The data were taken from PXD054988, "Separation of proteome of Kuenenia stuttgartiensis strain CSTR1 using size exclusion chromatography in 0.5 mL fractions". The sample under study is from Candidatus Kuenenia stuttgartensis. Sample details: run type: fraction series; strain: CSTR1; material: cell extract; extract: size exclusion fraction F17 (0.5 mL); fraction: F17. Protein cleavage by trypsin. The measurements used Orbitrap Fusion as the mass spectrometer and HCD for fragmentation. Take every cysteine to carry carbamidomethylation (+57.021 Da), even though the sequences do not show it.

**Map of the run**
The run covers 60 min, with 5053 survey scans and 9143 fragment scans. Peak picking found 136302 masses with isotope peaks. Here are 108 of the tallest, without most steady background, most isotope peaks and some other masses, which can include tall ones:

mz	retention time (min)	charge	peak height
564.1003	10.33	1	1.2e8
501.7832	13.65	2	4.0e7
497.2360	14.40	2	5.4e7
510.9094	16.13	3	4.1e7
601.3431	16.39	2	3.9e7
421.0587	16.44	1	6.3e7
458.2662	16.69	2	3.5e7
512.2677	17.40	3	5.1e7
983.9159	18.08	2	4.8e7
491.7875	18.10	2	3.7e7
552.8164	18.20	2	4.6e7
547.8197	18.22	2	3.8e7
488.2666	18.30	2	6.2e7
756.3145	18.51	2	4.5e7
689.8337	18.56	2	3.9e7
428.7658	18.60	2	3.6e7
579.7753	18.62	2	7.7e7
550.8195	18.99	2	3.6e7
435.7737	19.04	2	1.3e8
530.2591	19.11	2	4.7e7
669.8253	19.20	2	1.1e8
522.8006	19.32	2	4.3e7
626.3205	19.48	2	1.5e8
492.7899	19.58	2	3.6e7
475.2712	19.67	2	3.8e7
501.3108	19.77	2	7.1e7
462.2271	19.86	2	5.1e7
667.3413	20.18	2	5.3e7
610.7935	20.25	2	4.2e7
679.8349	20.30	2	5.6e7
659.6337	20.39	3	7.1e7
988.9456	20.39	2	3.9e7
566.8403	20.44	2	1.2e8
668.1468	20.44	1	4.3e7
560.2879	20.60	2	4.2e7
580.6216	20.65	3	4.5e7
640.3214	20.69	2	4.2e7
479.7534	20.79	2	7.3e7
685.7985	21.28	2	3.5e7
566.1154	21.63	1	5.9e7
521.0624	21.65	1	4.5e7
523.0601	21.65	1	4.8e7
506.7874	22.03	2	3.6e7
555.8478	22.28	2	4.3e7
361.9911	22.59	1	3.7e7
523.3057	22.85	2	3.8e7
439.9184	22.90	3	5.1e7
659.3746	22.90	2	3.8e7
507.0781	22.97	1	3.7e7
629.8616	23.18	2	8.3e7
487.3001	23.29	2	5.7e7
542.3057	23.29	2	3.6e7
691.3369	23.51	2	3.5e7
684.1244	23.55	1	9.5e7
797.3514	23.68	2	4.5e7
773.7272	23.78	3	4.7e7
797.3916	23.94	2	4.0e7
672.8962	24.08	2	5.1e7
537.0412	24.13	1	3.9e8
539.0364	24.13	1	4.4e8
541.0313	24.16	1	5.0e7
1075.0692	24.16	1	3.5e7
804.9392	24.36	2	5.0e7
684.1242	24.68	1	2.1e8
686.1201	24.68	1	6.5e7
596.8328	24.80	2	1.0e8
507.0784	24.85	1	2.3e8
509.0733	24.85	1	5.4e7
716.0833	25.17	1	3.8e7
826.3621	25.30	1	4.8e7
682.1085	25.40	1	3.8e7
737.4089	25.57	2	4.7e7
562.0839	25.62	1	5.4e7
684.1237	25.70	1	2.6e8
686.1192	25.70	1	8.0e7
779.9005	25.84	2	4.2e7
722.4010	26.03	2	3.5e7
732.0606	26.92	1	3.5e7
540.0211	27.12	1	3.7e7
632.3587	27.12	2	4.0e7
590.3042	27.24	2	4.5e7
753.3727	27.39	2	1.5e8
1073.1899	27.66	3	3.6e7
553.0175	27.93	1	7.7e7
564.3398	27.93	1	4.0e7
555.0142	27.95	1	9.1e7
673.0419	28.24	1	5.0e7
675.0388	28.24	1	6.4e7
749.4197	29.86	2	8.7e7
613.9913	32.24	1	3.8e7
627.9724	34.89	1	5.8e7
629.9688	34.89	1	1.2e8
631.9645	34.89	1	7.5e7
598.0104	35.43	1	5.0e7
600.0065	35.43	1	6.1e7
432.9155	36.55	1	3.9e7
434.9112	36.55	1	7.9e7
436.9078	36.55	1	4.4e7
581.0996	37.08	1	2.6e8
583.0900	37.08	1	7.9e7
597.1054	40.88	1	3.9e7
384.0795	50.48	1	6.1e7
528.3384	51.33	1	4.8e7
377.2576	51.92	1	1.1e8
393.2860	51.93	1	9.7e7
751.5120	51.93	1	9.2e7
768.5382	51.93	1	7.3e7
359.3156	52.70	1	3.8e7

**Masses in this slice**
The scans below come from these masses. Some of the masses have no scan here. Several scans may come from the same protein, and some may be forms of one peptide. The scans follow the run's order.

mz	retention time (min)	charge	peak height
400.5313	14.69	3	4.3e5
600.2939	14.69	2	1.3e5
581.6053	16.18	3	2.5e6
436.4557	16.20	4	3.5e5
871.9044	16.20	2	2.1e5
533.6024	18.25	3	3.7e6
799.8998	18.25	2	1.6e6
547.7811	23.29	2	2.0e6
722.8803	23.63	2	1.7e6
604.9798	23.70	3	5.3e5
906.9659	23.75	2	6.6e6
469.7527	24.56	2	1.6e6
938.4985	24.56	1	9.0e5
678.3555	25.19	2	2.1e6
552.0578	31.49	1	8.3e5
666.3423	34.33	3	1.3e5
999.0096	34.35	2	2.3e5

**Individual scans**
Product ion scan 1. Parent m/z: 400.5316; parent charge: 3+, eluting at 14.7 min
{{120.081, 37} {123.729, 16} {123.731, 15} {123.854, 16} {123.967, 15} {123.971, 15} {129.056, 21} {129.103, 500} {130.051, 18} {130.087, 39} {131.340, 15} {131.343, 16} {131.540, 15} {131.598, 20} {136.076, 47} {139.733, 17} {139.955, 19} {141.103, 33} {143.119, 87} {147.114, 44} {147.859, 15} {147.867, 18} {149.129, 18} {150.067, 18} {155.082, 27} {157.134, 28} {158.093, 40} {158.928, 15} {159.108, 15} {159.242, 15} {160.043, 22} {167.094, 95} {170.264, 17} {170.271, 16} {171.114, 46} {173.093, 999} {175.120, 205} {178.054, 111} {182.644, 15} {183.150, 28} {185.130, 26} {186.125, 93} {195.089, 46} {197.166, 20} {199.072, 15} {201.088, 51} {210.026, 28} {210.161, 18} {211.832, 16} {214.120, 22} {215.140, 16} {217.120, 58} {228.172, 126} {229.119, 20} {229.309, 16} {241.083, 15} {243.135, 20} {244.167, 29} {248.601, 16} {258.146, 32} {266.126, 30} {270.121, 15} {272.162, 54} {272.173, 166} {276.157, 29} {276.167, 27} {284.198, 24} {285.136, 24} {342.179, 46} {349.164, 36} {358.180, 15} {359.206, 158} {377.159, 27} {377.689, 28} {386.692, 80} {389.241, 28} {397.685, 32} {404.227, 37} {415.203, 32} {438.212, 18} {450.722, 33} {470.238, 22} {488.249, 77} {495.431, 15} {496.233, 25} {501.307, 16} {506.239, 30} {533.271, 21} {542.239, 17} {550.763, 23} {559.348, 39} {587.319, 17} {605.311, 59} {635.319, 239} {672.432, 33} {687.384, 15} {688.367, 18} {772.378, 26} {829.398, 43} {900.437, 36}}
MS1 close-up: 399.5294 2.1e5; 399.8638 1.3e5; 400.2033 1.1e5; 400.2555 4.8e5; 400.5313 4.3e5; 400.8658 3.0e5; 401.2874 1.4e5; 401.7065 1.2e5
Leading candidate: VAEAGHFEPSR
P(correct): 98%
Also possible: nothing close
Protein: GDP-L-fucose synthase (wcaG, Q1PYG4, Kuenenia stuttgartiensis)
Explained peaks: immonium F at 120.081, a2 at 143.119, y1-NH3 at 158.093, b2 at 171.114, y1 at 175.120, int(AGH) at 266.126, a3 at 272.162, y3-NH3 at 342.179, y3 at 359.206, y6-H2O(2+) at 377.689, y6(2+) at 386.692, y7(2+) at 415.203, y8(2+) at 450.722, y4-H2O at 470.238, y4 at 488.249, y9-H2O(2+) at 506.239, y10(2+) at 550.763, y5 at 635.319, y6 at 772.378, y7 at 829.398, y8 at 900.437

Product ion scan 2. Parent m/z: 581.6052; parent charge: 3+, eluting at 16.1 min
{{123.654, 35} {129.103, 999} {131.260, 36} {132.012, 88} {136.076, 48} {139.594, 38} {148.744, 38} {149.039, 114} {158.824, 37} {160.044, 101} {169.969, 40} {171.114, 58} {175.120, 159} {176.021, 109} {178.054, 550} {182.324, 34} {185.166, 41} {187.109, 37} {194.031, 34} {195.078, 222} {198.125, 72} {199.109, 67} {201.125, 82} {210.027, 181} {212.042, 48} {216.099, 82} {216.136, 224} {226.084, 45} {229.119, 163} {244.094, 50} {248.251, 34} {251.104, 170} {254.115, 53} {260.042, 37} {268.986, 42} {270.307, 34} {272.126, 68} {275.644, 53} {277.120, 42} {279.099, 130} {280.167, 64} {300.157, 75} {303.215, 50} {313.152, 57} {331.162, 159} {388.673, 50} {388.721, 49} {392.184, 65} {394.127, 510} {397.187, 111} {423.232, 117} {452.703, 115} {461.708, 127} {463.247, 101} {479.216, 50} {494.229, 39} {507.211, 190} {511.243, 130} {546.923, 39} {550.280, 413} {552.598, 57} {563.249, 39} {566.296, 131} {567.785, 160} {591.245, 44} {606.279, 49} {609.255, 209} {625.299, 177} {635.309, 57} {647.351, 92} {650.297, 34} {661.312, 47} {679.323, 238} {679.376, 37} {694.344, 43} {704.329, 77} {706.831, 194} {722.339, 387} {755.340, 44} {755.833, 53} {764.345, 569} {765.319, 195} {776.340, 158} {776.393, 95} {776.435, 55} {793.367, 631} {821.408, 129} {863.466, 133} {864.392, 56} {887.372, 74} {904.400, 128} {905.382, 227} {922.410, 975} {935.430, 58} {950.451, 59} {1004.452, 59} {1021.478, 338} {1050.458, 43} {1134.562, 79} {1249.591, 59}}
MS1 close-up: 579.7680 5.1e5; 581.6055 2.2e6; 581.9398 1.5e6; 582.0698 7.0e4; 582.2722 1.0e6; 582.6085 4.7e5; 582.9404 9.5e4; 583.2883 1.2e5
Leading candidate: SKDYDLVENESCKR
P(correct): 99%
Also possible: nothing close
Protein: GDP-L-fucose synthase (wcaG, Q1PYG4, Kuenenia stuttgartiensis)
Explained peaks: immonium Y at 136.076, y1 at 175.120, b2-H2O at 198.125, b2-NH3 at 199.109, int(DL-CO) at 201.125, int(EN-CO) at 216.099, b2 at 216.136, int(EN-H2O) at 226.084, int(DL) at 229.119, int(EN) at 244.094, int(DY-CO) at 251.104, y4(2+) at 275.644, int(DY) at 279.099, y2 at 303.215, b3-H2O at 313.152, b3 at 331.162, y6-NH3(2+) at 388.673, int(YDL) at 392.184, int(DYD) at 394.127, y6(2+) at 397.187, y7-H2O(2+) at 452.703, y7(2+) at 461.708, y3 at 463.247, b4 at 494.229, int(DYDL) at 507.211, y8(2+) at 511.243, y4 at 550.280, y13(3+) at 552.598, y9(2+) at 567.785, b5-H2O at 591.245, b5 at 609.255, y10(2+) at 625.299, y5-H2O at 661.312, y5 at 679.323, a6 at 694.344, b6-H2O at 704.329, y11(2+) at 706.831, b6 at 722.339, y12-H2O(2+) at 755.340, y12-NH3(2+) at 755.833, y12(2+) at 764.345, y6-NH3 at 776.340, y6 at 793.367, b7 at 821.408, y7-H2O at 904.400, y7-NH3 at 905.382, y7 at 922.410, b8 at 950.451, y8-NH3 at 1004.452, y8 at 1021.478, y9 at 1134.562, y10 at 1249.591

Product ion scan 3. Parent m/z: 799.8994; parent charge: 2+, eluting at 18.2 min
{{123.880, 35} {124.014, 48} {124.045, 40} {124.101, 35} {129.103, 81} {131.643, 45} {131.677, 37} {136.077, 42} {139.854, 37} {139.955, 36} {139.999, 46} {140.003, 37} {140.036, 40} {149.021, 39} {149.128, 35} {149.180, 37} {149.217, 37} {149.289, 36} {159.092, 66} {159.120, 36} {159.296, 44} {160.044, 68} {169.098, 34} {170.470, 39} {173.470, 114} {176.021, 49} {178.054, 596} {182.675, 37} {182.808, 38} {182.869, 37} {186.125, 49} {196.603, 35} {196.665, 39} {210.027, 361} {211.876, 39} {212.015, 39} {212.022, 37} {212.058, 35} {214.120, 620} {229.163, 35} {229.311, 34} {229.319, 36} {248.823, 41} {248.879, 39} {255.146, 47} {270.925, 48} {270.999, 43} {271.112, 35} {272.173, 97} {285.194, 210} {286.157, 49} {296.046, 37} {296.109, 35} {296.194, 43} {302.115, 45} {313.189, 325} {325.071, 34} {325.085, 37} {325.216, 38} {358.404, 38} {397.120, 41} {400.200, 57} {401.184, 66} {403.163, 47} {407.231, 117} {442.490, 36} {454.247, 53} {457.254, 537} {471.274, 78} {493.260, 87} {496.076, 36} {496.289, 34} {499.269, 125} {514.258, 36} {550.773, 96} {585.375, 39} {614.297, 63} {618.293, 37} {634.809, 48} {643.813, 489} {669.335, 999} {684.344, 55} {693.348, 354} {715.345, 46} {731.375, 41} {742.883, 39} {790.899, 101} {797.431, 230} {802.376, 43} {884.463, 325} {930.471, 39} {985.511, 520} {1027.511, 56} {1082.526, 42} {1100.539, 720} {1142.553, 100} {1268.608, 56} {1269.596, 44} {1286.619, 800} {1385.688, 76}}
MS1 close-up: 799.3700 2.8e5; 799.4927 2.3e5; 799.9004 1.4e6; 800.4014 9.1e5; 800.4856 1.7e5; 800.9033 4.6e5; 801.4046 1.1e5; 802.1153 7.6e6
Leading candidate: GGVVWDTSKPDGQPR
P(correct): 99%
Also possible: nothing close
Protein: GDP-L-fucose synthase (wcaG, Q1PYG4, Kuenenia stuttgartiensis)
Explained peaks: immonium W at 159.092, a3 at 186.125, b3 at 214.120, y2-NH3 at 255.146, y2 at 272.173, a4 at 285.194, int(VW) at 286.157, int(WD) at 302.115, b4 at 313.189, int(VWD) at 401.184, int(WDT) at 403.163, y4 at 457.254, a5 at 471.274, y9(2+) at 493.260, b5 at 499.269, y10(2+) at 550.773, b6 at 614.297, y11-H2O(2+) at 634.809, y11(2+) at 643.813, y6 at 669.335, y12-H2O(2+) at 684.344, y12(2+) at 693.348, b7 at 715.345, y13(2+) at 742.883, p-H2O(2+) at 790.899, y7 at 797.431, b8 at 802.376, y8 at 884.463, b9 at 930.471, y9 at 985.511, y10-H2O at 1082.526, y10 at 1100.539, b11 at 1142.553, y11-H2O at 1268.608, y11-NH3 at 1269.596, y11 at 1286.619, y12 at 1385.688

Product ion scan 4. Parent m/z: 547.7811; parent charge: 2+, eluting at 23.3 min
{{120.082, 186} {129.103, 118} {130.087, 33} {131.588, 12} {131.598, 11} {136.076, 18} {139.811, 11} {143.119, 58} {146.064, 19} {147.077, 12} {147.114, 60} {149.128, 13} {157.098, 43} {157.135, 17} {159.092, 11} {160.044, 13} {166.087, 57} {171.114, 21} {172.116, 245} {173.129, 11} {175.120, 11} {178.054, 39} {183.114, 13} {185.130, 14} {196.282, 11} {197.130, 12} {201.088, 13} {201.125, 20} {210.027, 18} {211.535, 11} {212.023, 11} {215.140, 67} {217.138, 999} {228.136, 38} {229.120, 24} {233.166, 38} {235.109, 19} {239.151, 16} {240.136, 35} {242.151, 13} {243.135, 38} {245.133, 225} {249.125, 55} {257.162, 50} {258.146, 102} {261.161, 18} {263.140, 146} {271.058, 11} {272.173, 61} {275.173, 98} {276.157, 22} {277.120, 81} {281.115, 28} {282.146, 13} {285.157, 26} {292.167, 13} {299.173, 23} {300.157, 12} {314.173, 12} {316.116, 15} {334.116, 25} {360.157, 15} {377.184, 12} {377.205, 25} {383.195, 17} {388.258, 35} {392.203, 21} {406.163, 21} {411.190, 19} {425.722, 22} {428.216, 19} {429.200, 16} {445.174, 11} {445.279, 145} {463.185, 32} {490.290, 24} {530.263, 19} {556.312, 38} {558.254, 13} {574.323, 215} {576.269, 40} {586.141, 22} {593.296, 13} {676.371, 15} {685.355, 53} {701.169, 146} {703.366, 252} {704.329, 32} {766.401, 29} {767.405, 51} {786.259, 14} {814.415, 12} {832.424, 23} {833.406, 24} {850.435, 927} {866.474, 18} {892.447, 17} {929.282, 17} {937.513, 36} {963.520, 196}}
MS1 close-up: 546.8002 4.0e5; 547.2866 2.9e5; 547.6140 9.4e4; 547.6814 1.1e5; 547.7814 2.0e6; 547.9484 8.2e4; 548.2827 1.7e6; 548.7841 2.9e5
Leading candidate: MLFEEGLQK
P(correct): 99%
Also possible: nothing close
Protein: GDP-L-fucose synthase (wcaG, Q1PYG4, Kuenenia stuttgartiensis)
Explained peaks: immonium F at 120.082, y1-H2O at 129.103, y1-NH3 at 130.087, int(GL-CO) at 143.119, y1 at 147.114, int(GL) at 171.114, a2 at 217.138, int(LF-CO) at 233.166, int(LQ) at 242.151, b2 at 245.133, int(FE-CO) at 249.125, y2-H2O at 257.162, y2-NH3 at 258.146, int(LF) at 261.161, y2 at 275.173, int(FE) at 277.120, int(EGL-H2O) at 282.146, int(GLQ) at 299.173, int(EGL) at 300.157, int(EEG) at 316.116, y3 at 388.258, b3 at 392.203, int(FEE) at 406.163, y7(2+) at 425.722, int(EGLQ) at 428.216, int(EEGL) at 429.200, y4 at 445.279, int(FEEG) at 463.185, y5-H2O at 556.312, y5 at 574.323, y6-H2O at 685.355, y6 at 703.366, y7-H2O at 832.424, y7-NH3 at 833.406, y7 at 850.435, y8 at 963.520

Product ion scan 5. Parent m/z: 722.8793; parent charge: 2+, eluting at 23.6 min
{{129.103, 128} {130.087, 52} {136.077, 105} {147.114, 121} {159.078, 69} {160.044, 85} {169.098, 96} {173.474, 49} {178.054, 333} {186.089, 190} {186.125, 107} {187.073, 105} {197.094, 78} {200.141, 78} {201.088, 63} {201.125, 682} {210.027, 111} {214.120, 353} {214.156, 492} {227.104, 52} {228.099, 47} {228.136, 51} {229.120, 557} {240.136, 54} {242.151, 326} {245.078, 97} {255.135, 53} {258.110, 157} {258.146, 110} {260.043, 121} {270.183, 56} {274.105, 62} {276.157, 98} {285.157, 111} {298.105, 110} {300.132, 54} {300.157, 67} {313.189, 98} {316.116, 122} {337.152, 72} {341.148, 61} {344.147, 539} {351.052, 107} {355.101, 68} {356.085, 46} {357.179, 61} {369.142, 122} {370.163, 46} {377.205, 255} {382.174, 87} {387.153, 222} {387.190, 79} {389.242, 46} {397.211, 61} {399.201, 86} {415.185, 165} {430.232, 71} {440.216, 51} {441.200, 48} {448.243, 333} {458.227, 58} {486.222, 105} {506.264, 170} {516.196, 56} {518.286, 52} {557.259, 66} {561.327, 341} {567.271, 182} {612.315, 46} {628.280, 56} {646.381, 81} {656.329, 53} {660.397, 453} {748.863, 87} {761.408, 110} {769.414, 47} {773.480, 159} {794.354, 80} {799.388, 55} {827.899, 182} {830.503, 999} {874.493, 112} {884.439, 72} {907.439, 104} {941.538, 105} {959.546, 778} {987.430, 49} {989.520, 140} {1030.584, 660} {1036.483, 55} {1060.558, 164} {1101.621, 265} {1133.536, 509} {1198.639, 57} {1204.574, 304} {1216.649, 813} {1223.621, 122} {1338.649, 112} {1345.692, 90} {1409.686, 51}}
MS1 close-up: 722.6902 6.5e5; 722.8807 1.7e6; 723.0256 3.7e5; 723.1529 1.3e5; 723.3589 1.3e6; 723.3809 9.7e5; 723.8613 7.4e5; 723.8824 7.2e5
Leading candidate: VEDAAEGIVLATEK
P(correct): 99%
Also possible: nothing close
Protein: GDP-L-fucose synthase (wcaG, Q1PYG4, Kuenenia stuttgartiensis)
Explained peaks: y1-H2O at 129.103, y1-NH3 at 130.087, y1 at 147.114, int(DA-CO) at 159.078, int(DA) at 187.073, int(AE) at 201.088, a2 at 201.125, b2 at 229.120, int(ED) at 245.078, int(DAA) at 258.110, y2-H2O at 258.146, int(GIV) at 270.183, y2 at 276.157, int(EDA-H2O) at 298.105, int(EGI) at 300.157, int(EDA) at 316.116, b3 at 344.147, y3 at 377.205, int(EDAA) at 387.153, a4 at 387.190, b4 at 415.185, y4-H2O at 430.232, y4 at 448.243, a5 at 458.227, b5 at 486.222, y5 at 561.327, y6 at 660.397, y7 at 773.480, y8 at 830.503, b9 at 884.439, y9-H2O at 941.538, y9 at 959.546, y10 at 1030.584, y11 at 1101.621, y12-H2O at 1198.639, y12 at 1216.649, y13 at 1345.692

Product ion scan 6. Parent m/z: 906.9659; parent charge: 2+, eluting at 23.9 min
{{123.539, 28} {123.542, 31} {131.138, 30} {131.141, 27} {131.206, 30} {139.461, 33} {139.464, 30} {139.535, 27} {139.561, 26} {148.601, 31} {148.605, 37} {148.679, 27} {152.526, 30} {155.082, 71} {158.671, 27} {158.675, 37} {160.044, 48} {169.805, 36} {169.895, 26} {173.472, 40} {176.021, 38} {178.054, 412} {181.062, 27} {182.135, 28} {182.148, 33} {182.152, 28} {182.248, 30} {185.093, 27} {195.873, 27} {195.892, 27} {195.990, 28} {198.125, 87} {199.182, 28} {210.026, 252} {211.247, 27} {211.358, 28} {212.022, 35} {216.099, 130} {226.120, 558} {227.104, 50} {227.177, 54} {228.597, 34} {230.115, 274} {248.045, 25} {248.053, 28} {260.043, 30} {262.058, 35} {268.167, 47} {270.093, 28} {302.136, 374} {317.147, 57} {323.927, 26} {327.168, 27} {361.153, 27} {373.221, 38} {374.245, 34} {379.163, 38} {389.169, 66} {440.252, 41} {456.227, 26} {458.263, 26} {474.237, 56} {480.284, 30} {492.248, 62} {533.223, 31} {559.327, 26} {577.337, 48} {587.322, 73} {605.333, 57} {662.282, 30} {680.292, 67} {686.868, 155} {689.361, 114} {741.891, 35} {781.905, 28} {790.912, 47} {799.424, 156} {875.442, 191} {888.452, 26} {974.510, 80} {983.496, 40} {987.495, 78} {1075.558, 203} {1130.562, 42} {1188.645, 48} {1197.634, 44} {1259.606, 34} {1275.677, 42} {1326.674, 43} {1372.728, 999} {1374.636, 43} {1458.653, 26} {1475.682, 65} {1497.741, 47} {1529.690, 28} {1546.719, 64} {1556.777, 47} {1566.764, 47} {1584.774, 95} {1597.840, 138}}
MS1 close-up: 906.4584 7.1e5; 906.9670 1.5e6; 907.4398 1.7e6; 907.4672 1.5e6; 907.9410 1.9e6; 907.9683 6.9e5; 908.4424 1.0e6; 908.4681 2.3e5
Leading candidate: SQPQPSITVWGTGTPTR
P(correct): 99%
Also possible: nothing close
Protein: GDP-L-fucose synthase (wcaG, Q1PYG4, Kuenenia stuttgartiensis)
Explained peaks: b2 at 216.099, int(GTGT) at 317.147, y3 at 373.221, y13(2+) at 686.868, y7 at 689.361, y14-H2O(2+) at 741.891, y15-NH3(2+) at 790.912, y15(2+) at 799.424, y8 at 875.442, y9 at 974.510, y10 at 1075.558, y11 at 1188.645, y12 at 1275.677, y13 at 1372.728, y15 at 1597.840

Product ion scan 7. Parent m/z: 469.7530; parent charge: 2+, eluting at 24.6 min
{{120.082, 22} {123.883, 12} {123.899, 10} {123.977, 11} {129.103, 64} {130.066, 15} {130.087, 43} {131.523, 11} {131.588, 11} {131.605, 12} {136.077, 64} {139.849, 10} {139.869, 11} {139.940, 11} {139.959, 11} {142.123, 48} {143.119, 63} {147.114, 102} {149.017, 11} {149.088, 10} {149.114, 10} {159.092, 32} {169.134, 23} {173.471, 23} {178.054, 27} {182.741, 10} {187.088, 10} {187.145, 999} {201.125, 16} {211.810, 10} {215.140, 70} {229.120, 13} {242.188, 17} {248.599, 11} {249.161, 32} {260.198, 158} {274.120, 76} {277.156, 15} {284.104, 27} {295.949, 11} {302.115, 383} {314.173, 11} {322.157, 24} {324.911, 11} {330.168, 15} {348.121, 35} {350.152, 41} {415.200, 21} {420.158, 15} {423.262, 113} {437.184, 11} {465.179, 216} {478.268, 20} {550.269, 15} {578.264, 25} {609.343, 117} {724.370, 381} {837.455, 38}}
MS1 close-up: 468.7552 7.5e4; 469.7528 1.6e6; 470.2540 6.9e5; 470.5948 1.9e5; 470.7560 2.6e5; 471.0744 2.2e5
Leading candidate: TIDWYIK
P(correct): 99%
Also possible: nothing close
Protein: GDP-L-fucose synthase (wcaG, Q1PYG4, Kuenenia stuttgartiensis)
Explained peaks: y1-H2O at 129.103, y1-NH3 at 130.087, immonium Y at 136.077, y1 at 147.114, immonium W at 159.092, a2 at 187.145, int(ID-CO) at 201.125, b2 at 215.140, int(ID) at 229.120, y2-H2O at 242.188, int(YI-CO) at 249.161, y2 at 260.198, int(DW-CO) at 274.120, int(YI) at 277.156, int(DW) at 302.115, int(WY-CO) at 322.157, b3 at 330.168, int(WY) at 350.152, int(IDW) at 415.200, y3 at 423.262, int(DWY) at 465.179, int(IDWY) at 578.264, y4 at 609.343, y5 at 724.370, y6 at 837.455

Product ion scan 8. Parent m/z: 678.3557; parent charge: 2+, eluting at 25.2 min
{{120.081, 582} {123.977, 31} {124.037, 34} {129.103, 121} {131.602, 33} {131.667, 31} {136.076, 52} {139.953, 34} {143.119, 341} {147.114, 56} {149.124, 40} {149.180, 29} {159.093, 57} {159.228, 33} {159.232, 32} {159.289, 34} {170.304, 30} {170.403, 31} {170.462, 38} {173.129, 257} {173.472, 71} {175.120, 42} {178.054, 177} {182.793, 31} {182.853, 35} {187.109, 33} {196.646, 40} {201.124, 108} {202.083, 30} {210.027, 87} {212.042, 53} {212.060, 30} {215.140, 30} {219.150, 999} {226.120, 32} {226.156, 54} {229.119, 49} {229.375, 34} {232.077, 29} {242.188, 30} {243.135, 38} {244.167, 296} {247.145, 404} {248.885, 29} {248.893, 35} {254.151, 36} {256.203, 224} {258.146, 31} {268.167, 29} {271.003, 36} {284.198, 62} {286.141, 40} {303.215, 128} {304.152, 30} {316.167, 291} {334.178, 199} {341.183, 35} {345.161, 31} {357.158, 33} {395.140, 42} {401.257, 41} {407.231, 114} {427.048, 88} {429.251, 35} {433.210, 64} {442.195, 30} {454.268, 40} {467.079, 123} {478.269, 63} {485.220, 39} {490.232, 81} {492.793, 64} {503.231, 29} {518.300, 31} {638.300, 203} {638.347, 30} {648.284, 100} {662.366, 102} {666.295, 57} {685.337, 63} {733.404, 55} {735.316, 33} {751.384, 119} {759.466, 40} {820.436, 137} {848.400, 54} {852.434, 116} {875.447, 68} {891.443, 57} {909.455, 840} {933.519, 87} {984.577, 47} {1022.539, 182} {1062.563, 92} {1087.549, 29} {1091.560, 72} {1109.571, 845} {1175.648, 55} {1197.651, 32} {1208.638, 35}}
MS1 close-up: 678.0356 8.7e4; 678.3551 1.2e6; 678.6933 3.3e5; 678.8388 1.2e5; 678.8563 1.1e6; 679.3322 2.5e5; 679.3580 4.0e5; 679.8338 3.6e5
Leading candidate: FVSIGTICAYPK
P(correct): 99%
Also possible: nothing close
Protein: GDP-L-fucose synthase (wcaG, Q1PYG4, Kuenenia stuttgartiensis)
Explained peaks: immonium F at 120.081, y1-H2O at 129.103, immonium Y at 136.076, y1 at 147.114, int(SI-CO) at 173.129, int(VS) at 187.109, int(SI) at 201.124, int(TI) at 215.140, a2 at 219.150, y2-H2O at 226.156, int(CA) at 232.077, y2 at 244.167, b2 at 247.145, int(SIG) at 258.146, b3-H2O at 316.167, b3 at 334.178, int(ICA) at 345.161, int(CAY) at 395.140, y3 at 407.231, b4-H2O at 429.251, y4 at 478.269, y5 at 638.300, y6 at 751.384, y7 at 852.434, y8-H2O at 891.443, y8 at 909.455, y9 at 1022.539, y10-H2O at 1091.560, y10 at 1109.571, y11 at 1208.638

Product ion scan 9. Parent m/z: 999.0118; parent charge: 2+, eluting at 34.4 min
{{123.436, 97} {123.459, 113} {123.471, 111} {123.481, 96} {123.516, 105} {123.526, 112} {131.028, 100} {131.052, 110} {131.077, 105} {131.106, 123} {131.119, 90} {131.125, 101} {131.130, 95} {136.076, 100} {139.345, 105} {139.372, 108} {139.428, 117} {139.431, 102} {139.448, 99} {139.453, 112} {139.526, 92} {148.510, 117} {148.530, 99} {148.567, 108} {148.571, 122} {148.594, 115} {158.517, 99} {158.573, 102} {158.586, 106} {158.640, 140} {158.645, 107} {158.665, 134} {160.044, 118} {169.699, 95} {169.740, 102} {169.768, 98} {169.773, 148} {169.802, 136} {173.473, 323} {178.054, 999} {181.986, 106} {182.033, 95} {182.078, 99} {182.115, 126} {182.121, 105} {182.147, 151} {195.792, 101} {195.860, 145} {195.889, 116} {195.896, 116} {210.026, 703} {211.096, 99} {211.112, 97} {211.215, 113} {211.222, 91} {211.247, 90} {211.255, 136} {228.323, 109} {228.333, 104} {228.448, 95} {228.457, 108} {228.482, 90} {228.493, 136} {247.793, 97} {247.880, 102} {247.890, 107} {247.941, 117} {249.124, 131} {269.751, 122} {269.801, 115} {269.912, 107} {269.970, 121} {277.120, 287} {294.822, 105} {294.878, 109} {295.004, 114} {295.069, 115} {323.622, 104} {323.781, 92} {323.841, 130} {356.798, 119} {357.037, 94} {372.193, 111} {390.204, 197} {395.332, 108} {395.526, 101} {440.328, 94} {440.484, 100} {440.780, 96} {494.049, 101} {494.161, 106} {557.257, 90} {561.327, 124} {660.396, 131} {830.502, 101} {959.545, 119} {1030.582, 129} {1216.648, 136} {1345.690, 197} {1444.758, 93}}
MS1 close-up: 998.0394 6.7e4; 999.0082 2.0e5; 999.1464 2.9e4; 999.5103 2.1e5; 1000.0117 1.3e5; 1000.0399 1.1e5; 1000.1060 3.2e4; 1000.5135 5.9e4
Relative to scan 5, this peptide measures about 552.27 Da heavier. Shared peaks include scan 5's y5, y6, y8, y9, y10, y12 and y13.
Leading candidate: EFLYVEDAAEGIVLATEK
P(correct): 90%
Also possible: nothing close
Protein: GDP-L-fucose synthase (wcaG, Q1PYG4, Kuenenia stuttgartiensis)
Explained peaks: immonium Y at 136.076, a2 at 249.124, b2 at 277.120, b3-H2O at 372.193, b3 at 390.204, y5 at 561.327, y6 at 660.396, y8 at 830.502, y9 at 959.545, y10 at 1030.582, y12 at 1216.648, y13 at 1345.690, y14 at 1444.758

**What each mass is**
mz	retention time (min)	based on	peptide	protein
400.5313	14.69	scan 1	VAEAGHFEPSR	wcaG
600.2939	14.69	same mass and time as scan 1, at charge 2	VAEAGHFEPSR	wcaG
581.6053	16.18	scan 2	SKDYDLVENESCKR	wcaG
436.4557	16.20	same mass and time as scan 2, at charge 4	SKDYDLVENESCKR	wcaG
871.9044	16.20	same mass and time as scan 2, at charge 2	SKDYDLVENESCKR	wcaG
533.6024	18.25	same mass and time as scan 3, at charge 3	GGVVWDTSKPDGQPR	wcaG
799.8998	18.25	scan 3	GGVVWDTSKPDGQPR	wcaG
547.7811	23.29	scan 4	MLFEEGLQK	wcaG
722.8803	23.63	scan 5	VEDAAEGIVLATEK	wcaG
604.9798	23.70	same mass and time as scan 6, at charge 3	SQPQPSITVWGTGTPTR	wcaG
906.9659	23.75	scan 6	SQPQPSITVWGTGTPTR	wcaG
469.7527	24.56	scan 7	TIDWYIK	wcaG
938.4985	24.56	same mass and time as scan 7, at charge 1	TIDWYIK	wcaG
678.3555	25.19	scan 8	FVSIGTICAYPK	wcaG
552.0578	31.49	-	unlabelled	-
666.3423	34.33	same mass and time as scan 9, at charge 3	EFLYVEDAAEGIVLATEK	wcaG
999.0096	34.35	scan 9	EFLYVEDAAEGIVLATEK	wcaG

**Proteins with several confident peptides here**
- Scans 1, 2, 3, 4, 5, 6, 7, 8 and 9: 9 peptides of GDP-L-fucose synthase (wcaG, Q1PYG4, Kuenenia stuttgartiensis). These scans cover residues 39-52, 105-116, 200-245, 277-291 and 309-324 of its 331 residues.